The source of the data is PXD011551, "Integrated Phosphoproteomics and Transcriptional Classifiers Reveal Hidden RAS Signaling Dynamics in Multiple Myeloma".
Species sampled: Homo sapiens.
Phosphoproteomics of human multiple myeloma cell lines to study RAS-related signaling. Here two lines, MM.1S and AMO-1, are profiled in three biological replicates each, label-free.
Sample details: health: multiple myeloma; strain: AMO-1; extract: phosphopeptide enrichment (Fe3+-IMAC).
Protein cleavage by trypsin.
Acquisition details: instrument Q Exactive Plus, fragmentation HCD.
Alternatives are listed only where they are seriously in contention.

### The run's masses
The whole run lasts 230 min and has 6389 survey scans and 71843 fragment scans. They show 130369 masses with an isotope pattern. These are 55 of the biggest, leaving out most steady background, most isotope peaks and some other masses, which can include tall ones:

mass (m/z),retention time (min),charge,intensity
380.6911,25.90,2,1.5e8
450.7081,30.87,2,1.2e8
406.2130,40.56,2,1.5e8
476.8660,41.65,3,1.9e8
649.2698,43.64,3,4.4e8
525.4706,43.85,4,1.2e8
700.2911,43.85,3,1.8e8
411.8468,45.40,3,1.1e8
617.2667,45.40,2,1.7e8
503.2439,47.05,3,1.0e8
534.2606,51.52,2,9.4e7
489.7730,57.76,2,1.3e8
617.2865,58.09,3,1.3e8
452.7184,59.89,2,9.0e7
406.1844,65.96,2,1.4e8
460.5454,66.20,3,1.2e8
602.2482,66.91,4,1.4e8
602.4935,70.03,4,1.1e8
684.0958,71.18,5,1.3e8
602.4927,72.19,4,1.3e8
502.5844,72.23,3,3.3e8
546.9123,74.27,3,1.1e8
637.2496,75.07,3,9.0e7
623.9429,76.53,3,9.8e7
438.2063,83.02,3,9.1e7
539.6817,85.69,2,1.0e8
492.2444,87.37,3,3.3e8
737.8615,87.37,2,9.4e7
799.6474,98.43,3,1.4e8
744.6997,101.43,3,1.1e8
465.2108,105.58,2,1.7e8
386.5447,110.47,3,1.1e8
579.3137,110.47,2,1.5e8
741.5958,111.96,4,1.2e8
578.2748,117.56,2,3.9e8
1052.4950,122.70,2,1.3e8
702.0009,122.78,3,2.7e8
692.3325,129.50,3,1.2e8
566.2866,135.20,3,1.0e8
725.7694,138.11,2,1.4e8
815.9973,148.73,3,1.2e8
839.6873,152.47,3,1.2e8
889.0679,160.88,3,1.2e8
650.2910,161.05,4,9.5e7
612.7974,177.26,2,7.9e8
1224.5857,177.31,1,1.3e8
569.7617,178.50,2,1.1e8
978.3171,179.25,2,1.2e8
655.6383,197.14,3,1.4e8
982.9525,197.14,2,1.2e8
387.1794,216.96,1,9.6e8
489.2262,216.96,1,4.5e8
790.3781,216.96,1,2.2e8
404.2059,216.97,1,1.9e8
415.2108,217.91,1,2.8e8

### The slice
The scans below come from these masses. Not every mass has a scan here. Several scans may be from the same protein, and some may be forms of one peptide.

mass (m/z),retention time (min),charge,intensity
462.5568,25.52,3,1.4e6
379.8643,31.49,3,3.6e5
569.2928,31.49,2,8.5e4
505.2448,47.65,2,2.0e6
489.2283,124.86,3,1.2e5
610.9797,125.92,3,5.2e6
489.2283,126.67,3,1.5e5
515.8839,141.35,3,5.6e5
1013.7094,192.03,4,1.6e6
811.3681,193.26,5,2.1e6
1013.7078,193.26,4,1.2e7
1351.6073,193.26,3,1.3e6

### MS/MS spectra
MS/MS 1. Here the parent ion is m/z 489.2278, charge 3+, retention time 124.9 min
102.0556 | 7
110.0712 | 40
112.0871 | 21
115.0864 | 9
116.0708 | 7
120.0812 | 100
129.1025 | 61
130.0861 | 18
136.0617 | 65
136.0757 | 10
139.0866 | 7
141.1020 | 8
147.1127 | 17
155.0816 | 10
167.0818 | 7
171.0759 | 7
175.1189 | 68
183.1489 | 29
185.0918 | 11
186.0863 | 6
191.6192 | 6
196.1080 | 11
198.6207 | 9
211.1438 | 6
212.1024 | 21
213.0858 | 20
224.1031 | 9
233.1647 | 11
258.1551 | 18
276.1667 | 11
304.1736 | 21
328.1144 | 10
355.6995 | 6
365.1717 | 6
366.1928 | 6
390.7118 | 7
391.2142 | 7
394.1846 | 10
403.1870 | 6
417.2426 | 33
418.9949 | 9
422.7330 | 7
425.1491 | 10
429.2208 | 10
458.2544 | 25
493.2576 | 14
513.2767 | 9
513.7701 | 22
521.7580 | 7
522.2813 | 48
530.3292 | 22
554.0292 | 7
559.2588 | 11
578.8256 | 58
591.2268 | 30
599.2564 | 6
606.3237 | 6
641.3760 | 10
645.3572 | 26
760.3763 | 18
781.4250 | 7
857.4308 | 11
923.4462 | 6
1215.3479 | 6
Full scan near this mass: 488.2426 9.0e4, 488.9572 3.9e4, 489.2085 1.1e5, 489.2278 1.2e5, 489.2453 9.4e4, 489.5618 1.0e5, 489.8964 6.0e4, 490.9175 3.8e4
Potential peptides:
  TRS[+79.9663]PSPDDILER, fairly high, 90%
  TRSPS[+79.9663]PDDILER, very low, 5%
The fragments leave the site open.
Protein: Serine/threonine-protein kinase PRP4 homolog (PRP4K, Q13523)
Identified fragments for the leading candidate:
175.1189 → y1
417.2426 → y3
591.2268 → b5-H2O
645.3572 → y5
530.3292 → y4
112.0871 → imm(R-NH3)
760.3763 → y6
258.1551 → b2
857.4308 → y7
429.2208 → y7++
328.1144 → internal-PDD
425.1491 → b3
102.0556 → imm(E)

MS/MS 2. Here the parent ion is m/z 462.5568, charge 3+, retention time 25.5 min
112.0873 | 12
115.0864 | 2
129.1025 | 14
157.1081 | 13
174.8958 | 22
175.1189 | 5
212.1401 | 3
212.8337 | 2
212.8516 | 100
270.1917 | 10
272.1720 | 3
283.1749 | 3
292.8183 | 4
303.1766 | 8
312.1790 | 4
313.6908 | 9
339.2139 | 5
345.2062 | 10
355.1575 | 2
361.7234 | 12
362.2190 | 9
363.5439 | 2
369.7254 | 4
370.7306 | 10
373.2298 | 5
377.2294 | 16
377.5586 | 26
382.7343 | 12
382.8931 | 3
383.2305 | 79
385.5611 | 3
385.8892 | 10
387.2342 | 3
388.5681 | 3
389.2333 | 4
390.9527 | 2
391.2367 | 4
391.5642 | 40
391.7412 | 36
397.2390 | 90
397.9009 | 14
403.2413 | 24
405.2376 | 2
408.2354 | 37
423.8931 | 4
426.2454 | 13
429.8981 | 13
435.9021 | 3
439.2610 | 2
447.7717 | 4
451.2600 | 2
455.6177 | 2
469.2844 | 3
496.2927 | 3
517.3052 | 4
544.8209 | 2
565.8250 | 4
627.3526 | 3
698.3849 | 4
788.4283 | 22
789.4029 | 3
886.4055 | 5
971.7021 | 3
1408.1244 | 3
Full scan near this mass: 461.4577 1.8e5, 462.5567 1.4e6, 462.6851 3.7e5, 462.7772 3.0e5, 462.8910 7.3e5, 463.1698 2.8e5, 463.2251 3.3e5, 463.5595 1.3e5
Potential peptides:
  RLS[+79.9663]S[+79.9663]PRTRPR, medium, 80%
  RLSS[+79.9663]PRT[+79.9663]RPR, very low, 15%
The fragments leave the site open.
Protein: Serine/threonine-protein kinase PRP4 homolog (PRP4K, Q13523)
Identified fragments for the leading candidate:
383.2305 → y6-NH3++
391.7412 → y6++
426.2454 → y7-H3PO4++
429.8981 → p-H3PO4+++
157.1081 → y1-H2O
112.0873 → imm(R-NH3)
382.7343 → y6-H2O++
270.1917 → b2
175.1189 → y1
339.2139 → b3-H3PO4
272.1720 → y2

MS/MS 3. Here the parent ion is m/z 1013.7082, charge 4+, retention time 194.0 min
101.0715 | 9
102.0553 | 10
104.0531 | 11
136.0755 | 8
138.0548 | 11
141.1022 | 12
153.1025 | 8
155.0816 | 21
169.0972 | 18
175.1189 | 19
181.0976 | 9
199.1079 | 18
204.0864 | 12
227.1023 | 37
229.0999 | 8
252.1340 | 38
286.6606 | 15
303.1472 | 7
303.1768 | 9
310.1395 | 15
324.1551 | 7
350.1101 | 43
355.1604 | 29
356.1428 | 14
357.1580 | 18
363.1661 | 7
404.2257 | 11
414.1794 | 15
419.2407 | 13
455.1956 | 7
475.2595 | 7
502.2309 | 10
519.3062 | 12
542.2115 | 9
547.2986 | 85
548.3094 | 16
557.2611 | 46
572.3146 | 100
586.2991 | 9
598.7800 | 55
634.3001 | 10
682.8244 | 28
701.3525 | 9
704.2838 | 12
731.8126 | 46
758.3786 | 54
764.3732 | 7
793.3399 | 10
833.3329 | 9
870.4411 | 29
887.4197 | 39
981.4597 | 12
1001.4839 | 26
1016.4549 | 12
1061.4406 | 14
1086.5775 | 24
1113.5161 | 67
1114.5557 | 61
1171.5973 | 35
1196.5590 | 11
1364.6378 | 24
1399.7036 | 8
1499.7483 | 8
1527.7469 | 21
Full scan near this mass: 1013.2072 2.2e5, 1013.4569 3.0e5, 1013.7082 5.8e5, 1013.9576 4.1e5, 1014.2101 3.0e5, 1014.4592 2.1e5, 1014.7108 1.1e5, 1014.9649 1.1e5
Potential peptides:
  RYVEPPEM[+15.9949]IGPMLPEQFSDEVEPAT[+79.9663]PEEGEPATQR, low, 55%
  RYVEPPEMIGPM[+15.9949]LPEQFSDEVEPAT[+79.9663]PEEGEPATQR, very low, 35%
The fragments leave the site open.
Protein: G antigen 10 (GAGE10, A6NGK3)
Identified fragments for the leading candidate:
572.3146 → y5
1113.5161 → y10
598.7800 → y11-H3PO4++
758.3786 → y7
557.2611 → y10++
731.8126 → y13++
350.1101 → internal-PAT[+79.9663]
887.4197 → y8
227.1023 → internal-EP
355.1604 → internal-PEQ
682.8244 → y13-H3PO4++
1364.6378 → y13-H3PO4
155.0816 → internal-GP
175.1189 → y1
169.0972 → internal-PA
199.1079 → internal-EP-CO
286.6606 → y5++
356.1428 → internal-PEE
419.2407 → b3
704.2838 → internal-PEQFSD
141.1022 → internal-PA-CO
1016.4549 → y9
404.2257 → y3
1196.5590 → y11-H3PO4
104.0531 → imm(M)
102.0553 → imm(E)
502.2309 → internal-PEQF
101.0715 → imm(Q)
303.1768 → y2
701.3525 → y6
542.2115 → internal-PEEGE
136.0755 → imm(Y)
229.0999 → internal-PM
475.2595 → y4
324.1551 → internal-EPP
303.1472 → b2-NH3
363.1661 → internal-QFS

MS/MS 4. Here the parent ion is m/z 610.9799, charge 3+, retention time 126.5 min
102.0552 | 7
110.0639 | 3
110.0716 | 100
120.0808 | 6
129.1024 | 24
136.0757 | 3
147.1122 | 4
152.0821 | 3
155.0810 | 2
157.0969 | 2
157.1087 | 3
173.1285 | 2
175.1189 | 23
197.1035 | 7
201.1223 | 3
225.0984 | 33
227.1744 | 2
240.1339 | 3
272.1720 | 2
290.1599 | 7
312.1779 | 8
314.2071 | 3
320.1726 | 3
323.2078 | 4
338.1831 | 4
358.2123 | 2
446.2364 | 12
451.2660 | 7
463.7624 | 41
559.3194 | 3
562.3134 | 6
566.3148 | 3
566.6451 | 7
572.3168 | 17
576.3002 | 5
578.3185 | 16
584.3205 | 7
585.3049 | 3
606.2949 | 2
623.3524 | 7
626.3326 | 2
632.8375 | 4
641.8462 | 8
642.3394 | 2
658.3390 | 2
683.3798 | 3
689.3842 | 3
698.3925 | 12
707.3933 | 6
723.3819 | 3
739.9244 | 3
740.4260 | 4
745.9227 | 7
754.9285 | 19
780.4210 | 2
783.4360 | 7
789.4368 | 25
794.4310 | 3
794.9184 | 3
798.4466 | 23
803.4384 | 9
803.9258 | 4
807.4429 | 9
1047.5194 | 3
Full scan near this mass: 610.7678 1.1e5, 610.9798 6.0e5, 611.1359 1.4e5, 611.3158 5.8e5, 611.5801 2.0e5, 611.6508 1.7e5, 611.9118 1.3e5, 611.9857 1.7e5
Potential peptides:
  HSLLLSSS[+79.9663]PNRIPSSR, medium, 65%
  HSLLLS[+79.9663]SSPNRIPSSR, very low, 20%
  HSLLLSS[+79.9663]SPNRIPSSR, very low, 15%
The fragments leave the site open.
Protein: Isoform 3 of PABIR family member 2 (PABIR2, Q7Z309-3) (or a close relative)
Identified fragments for the leading candidate:
110.0716 → imm(H)
463.7624 → y8++
225.0984 → b2
798.4466 → y15-H3PO4++
175.1189 → y1
754.9285 → y14-H3PO4++
578.3185 → p-H3PO4+++
446.2364 → y4
698.3925 → y6-NH3
807.4429 → b8-H3PO4
641.8462 → y12-H3PO4++
451.2660 → b4
197.1035 → a2
338.1831 → b3
803.9258 → y14++
314.2071 → internal-SLL
585.3049 → y11-H3PO4++
559.3194 → y5
157.1087 → y1-H2O
201.1223 → internal-SL
320.1726 → b3-H2O
794.9184 → y14-H2O++
358.2123 → y6++
173.1285 → internal-SL-CO
227.1744 → internal-LL

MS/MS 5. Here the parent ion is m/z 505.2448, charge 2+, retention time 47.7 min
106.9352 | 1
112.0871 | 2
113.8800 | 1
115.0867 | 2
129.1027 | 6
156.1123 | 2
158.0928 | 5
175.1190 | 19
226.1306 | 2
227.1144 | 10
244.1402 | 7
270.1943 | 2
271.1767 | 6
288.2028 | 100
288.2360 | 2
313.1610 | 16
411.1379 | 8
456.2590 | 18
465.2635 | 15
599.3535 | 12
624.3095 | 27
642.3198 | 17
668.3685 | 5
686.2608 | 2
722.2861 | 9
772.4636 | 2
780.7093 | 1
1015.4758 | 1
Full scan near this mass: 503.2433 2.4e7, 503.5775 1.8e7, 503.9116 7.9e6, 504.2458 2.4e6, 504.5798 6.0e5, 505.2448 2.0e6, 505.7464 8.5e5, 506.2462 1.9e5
Potential peptides:
  SRS[+79.9663]PVDLR, high, 99%
Protein: Serine/threonine-protein kinase PRP4 homolog (PRP4K, Q13523)
Identified fragments:
288.2028 → y2
624.3095 → b6-H3PO4
175.1190 → y1
456.2590 → p-H3PO4++
313.1610 → b3-H3PO4
599.3535 → y5
227.1144 → b2-NH3
722.2861 → b6
411.1379 → b3
244.1402 → b2
271.1767 → y2-NH3
668.3685 → y6-H3PO4
158.0928 → y1-NH3
112.0871 → imm(R-NH3)
226.1306 → b2-H2O
270.1943 → y2-H2O

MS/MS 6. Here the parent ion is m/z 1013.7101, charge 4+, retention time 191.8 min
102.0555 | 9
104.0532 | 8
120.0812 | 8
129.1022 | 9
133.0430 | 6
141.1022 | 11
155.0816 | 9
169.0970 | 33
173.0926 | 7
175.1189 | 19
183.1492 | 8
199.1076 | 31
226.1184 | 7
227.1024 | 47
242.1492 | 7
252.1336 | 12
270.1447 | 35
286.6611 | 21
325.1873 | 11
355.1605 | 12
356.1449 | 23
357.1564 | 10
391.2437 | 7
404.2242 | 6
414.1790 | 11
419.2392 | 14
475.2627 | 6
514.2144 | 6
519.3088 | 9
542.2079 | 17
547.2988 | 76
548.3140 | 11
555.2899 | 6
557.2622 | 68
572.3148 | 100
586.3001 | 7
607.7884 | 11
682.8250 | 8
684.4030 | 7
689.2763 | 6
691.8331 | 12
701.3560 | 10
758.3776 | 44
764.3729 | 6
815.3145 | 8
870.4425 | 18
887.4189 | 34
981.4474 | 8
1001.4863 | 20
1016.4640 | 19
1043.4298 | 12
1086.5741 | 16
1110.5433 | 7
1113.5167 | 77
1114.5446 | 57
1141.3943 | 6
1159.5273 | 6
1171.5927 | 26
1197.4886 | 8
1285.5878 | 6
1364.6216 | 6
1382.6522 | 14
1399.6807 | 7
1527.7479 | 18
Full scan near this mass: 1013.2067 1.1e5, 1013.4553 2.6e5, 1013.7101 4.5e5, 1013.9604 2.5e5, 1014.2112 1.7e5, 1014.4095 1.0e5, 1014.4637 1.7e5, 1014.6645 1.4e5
Potential peptides:
  RYVEPPEM[+15.9949]IGPMLPEQFS[+79.9663]DEVEPATPEEGEPATQR, low, 45%
  RYVEPPEMIGPM[+15.9949]LPEQFS[+79.9663]DEVEPATPEEGEPATQR, very low, 35%
  RY[+79.9663]VEPPEM[+15.9949]IGPMLPEQFSDEVEPATPEEGEPATQR, very low, 10%
The fragments leave the site open.
Protein: G antigen 10 (GAGE10, A6NGK3)
Identified fragments for the leading candidate:
572.3148 → y5
1113.5167 → y10
557.2622 → y10++
227.1024 → internal-EP
758.3776 → y7
270.1447 → internal-PAT
887.4189 → y8
169.0970 → internal-PA
199.1076 → internal-TP
356.1449 → internal-PEE
286.6611 → y5++
175.1189 → y1
1016.4640 → y9
542.2079 → internal-PEEGE
419.2392 → b3
1382.6522 → y13
691.8331 → y13++
355.1605 → internal-PEQ
252.1336 → internal-PAT-H2O
607.7884 → y11++
141.1022 → internal-PA-CO
701.3560 → y6
155.0816 → internal-GP
102.0555 → imm(E)
682.8250 → y13-H2O++
120.0812 → imm(F)
104.0532 → imm(M)
173.0926 → internal-AT
391.2437 → a3
555.2899 → y5-NH3
404.2242 → y3
475.2627 → y4

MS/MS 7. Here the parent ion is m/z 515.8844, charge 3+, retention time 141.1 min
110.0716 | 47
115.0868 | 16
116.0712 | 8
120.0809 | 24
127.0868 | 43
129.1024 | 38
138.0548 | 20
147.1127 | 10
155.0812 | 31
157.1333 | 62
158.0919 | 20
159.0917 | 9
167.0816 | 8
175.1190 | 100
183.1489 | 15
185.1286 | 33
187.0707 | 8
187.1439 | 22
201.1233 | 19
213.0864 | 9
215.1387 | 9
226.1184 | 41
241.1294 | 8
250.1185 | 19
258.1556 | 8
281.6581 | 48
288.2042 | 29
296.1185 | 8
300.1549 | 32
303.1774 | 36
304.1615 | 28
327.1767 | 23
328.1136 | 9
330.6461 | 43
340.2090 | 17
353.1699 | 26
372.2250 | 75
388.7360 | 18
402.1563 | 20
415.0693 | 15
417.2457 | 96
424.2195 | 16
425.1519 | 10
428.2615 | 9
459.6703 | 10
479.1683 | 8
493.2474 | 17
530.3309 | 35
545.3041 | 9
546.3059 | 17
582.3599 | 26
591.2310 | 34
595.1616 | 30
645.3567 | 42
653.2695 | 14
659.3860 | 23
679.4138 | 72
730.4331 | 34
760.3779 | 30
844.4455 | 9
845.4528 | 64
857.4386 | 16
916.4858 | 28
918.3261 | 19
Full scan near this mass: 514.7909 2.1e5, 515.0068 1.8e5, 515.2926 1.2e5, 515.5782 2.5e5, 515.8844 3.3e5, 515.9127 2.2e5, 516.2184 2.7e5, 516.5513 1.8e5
Against scan 1, the neutral mass is about 79.97 Da heavier. Recurring here: scan 1's b2, b3, y1, y3, y4, y5, y6 and y7.
Potential peptides:
  TRS[+79.9663]PS[+79.9663]PDDILER, high, 98%
Protein: Serine/threonine-protein kinase PRP4 homolog (PRP4K, Q13523)
Identified fragments:
175.1190 → y1
417.2457 → y3
645.3567 → y5
530.3309 → y4
591.2310 → b5-H3PO4
760.3779 → y6
304.1615 → y2
327.1767 → b3-H3PO4
402.1563 → b7-H3PO4++
158.0919 → y1-NH3
918.3261 → b8-H3PO4
857.4386 → y7
459.6703 → b8-H3PO4++
425.1519 → b3
328.1136 → internal-PDD
258.1556 → b2
296.1185 → b5-H3PO4++
241.1294 → b2-NH3

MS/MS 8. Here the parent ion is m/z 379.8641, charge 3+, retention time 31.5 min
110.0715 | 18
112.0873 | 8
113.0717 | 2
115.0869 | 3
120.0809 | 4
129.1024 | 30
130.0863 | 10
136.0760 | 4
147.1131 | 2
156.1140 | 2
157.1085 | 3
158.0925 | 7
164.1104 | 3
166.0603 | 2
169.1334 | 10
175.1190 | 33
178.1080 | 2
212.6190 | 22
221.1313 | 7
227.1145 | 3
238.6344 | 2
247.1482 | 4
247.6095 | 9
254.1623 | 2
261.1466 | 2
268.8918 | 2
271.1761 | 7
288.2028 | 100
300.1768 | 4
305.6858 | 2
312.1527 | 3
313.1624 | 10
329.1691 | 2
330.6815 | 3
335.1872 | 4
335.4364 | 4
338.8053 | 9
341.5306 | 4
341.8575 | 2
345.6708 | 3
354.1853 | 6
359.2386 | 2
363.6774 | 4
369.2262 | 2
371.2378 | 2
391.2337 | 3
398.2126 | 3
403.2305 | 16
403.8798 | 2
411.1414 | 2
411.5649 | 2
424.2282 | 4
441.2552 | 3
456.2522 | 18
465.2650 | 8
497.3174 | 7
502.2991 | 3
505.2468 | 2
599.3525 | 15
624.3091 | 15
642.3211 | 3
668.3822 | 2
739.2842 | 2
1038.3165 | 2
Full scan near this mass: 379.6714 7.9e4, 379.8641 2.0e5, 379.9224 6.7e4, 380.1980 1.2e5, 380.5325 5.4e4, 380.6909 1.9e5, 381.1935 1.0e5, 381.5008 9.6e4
Relative to scan 5, this peptide measures about 128.10 Da heavier. Shared peaks include scan 5's y1, y2 and y5.
Potential peptides:
  KSRS[+79.9663]PVDLR, fairly high, 90%
  KS[+79.9663]RSPVDLR, very low, 10%
The fragments leave the site open.
Protein: Serine/threonine-protein kinase PRP4 homolog (PRP4K, Q13523)
Identified fragments for the leading candidate:
288.2028 → y2
175.1190 → y1
456.2522 → y8-H3PO4++
403.2305 → y3
599.3525 → y5
112.0873 → imm(R-NH3)
158.0925 → y1-NH3
271.1761 → y2-NH3
221.1313 → b4-H3PO4++
300.1768 → y5++
502.2991 → y4
157.1085 → y1-H2O
441.2552 → b4-H3PO4
178.1080 → b3-NH3++
505.2468 → y8++
411.1414 → internal-SRS[+79.9663]

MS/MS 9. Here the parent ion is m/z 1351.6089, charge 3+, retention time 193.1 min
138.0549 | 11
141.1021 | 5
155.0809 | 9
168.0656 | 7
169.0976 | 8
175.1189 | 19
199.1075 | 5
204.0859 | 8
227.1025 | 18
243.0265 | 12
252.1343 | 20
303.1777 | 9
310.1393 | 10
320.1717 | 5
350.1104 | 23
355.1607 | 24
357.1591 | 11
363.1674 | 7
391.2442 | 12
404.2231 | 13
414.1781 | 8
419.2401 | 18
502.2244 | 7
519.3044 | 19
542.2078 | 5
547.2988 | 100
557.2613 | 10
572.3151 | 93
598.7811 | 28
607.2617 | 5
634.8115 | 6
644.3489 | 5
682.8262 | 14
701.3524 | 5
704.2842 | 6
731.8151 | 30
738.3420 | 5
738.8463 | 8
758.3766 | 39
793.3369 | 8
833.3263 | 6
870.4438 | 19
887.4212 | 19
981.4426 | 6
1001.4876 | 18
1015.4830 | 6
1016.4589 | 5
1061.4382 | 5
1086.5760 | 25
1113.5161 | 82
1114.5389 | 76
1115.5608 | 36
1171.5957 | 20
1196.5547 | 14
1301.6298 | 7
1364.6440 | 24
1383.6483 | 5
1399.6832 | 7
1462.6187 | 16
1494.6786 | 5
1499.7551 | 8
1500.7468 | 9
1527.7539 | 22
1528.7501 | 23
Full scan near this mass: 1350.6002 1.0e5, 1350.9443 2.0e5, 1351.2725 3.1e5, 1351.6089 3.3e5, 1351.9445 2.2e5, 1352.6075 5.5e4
Potential peptides:
  RYVEPPEMIGPM[+15.9949]LPEQFSDEVEPAT[+79.9663]PEEGEPATQR picked at isotope +1, fairly high, 85%
Protein: G antigen 10 (GAGE10, A6NGK3)
Identified fragments:
572.3151 → y5
1113.5161 → y10
758.3766 → y7
1115.5608 → b9
731.8151 → y13++
598.7811 → y11-H3PO4++
1364.6440 → y13-H3PO4
355.1607 → internal-PEQ
350.1104 → internal-PAT[+79.9663]
887.4212 → y8
175.1189 → y1
227.1025 → internal-EP
419.2401 → b3
1462.6187 → y13
682.8262 → y13-H3PO4++
1196.5547 → y11-H3PO4
404.2231 → y3
391.2442 → a3
557.2613 → y10++
155.0809 → internal-GP
303.1777 → y2
169.0976 → internal-PA
363.1674 → internal-QFS
704.2842 → internal-PEQFSD
199.1075 → internal-EP-CO
141.1021 → internal-PA-CO
701.3524 → y6
542.2078 → internal-PEEGE
1016.4589 → y9
320.1717 → b2

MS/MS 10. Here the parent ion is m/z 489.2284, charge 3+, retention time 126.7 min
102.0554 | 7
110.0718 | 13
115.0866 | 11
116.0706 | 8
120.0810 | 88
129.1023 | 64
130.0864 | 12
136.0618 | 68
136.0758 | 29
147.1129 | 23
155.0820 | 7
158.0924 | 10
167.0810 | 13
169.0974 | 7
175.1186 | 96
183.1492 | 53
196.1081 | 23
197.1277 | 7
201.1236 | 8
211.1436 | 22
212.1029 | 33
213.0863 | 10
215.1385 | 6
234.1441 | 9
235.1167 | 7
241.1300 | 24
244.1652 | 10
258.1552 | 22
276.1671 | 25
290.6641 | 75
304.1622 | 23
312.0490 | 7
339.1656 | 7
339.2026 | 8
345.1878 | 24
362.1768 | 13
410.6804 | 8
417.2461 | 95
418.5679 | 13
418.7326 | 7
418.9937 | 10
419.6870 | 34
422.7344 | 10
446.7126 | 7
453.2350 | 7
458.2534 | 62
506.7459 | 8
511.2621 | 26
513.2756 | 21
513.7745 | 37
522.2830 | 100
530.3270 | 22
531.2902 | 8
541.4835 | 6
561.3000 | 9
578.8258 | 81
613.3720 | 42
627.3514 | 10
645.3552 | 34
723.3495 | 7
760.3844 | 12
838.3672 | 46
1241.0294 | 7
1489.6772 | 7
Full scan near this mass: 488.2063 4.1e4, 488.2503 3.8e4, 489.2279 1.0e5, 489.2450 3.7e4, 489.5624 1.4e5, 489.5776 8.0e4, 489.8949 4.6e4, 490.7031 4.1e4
The same precursor as scan 1, but 2 min later. A modification may sit on another residue here, which would move the fragments between the two sites. Shared peaks include that scan's b2, y1, y3, y4, y5 and y6.
Potential peptides:
  TRSPS[+79.9663]PDDILER, high, 98%
Protein: Serine/threonine-protein kinase PRP4 homolog (PRP4K, Q13523)
Identified fragments:
175.1186 → y1
417.2461 → y3
838.3672 → b8-H3PO4
419.6870 → b8-H3PO4++
645.3552 → y5
511.2621 → b5-H3PO4
345.1878 → b3
241.1300 → b2-NH3
304.1622 → y2
258.1552 → b2
530.3270 → y4
362.1768 → b7-H3PO4++
760.3844 → y6
627.3514 → y5-H2O
158.0924 → y1-NH3
723.3495 → b7-H3PO4
102.0554 → imm(E)

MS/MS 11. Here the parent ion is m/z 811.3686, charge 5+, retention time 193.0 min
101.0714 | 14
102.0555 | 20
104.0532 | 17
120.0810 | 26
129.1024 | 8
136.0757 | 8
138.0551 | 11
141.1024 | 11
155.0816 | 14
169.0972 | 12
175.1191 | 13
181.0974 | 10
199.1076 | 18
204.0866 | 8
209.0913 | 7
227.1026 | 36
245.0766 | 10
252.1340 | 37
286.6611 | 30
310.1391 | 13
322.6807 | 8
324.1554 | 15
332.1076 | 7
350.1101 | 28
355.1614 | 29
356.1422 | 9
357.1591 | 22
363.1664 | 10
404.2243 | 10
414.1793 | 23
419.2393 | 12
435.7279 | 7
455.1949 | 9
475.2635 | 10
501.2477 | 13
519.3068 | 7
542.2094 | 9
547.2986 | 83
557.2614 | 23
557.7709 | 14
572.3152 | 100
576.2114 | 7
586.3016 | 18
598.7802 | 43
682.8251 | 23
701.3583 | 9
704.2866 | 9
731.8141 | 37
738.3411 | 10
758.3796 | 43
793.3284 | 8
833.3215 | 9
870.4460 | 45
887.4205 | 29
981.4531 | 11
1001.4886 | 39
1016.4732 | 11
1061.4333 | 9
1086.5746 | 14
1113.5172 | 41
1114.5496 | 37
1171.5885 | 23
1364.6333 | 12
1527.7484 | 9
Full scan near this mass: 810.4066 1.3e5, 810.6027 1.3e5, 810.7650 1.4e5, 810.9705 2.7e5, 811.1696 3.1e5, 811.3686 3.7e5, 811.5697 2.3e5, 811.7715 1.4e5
Potential peptides:
  RYVEPPEM[+15.9949]IGPMLPEQFSDEVEPAT[+79.9663]PEEGEPATQR picked at isotope +1, low, 55%
  RYVEPPEMIGPM[+15.9949]LPEQFSDEVEPAT[+79.9663]PEEGEPATQR picked at isotope +1, very low, 35%
The fragments leave the site open.
Protein: G antigen 10 (GAGE10, A6NGK3)
Identified fragments for the leading candidate:
572.3152 → y5
758.3796 → y7
598.7802 → y11-H3PO4++
1113.5172 → y10
731.8141 → y13++
227.1026 → internal-EP
286.6611 → y5++
887.4205 → y8
355.1614 → internal-PEQ
350.1101 → internal-PAT[+79.9663]
120.0810 → imm(F)
682.8251 → y13-H3PO4++
557.2614 → y10++
102.0555 → imm(E)
199.1076 → internal-EP-CO
104.0532 → imm(M)
324.1554 → internal-EPP
557.7709 → b9-NH3++
155.0816 → internal-GP
101.0714 → imm(Q)
175.1191 → y1
169.0972 → internal-PA
419.2393 → b3
1364.6333 → y13-H3PO4
1016.4732 → y9
141.1024 → internal-PA-CO
245.0766 → internal-DE
363.1664 → internal-QFS
475.2635 → y4
404.2243 → y3
356.1422 → internal-PEE
701.3583 → y6
704.2866 → internal-PEQFSD
542.2094 → internal-PEEGE
136.0757 → imm(Y)
332.1076 → internal-SDE
209.0913 → internal-EP-H2O

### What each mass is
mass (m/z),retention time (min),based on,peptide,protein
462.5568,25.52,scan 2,RLS[+79.9663]S[+79.9663]PRTRPR (site uncertain),PRP4K
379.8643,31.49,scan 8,KSRS[+79.9663]PVDLR (site uncertain),PRP4K
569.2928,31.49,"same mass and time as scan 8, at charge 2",KSRS[+79.9663]PVDLR (site uncertain),PRP4K
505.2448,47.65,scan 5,SRS[+79.9663]PVDLR,PRP4K
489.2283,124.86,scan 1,TRS[+79.9663]PSPDDILER (site uncertain),PRP4K
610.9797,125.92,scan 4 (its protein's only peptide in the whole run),HSLLLSSS[+79.9663]PNRIPSSR (site uncertain),PABIR2 (or a close relative) (rests on one peptide)
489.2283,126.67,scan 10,TRSPS[+79.9663]PDDILER,PRP4K
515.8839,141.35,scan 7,TRS[+79.9663]PS[+79.9663]PDDILER,PRP4K
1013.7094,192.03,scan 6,RYVEPPEM[+15.9949]IGPMLPEQFS[+79.9663]DEVEPATPEEGEPATQR (site uncertain),GAGE10
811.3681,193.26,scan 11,RYVEPPEM[+15.9949]IGPMLPEQFSDEVEPAT[+79.9663]PEEGEPATQR picked at isotope +1 (site uncertain),GAGE10
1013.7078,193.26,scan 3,RYVEPPEM[+15.9949]IGPMLPEQFSDEVEPAT[+79.9663]PEEGEPATQR (site uncertain),GAGE10
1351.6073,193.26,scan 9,RYVEPPEMIGPM[+15.9949]LPEQFSDEVEPAT[+79.9663]PEEGEPATQR picked at isotope +1,GAGE10

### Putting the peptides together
- Scans 1, 2, 5, 7, 8 and 10: 4 peptides of Serine/threonine-protein kinase PRP4 homolog (PRP4K, Q13523). These scans cover residues 291-299, 408-417 and 576-587 of its 1007 residues.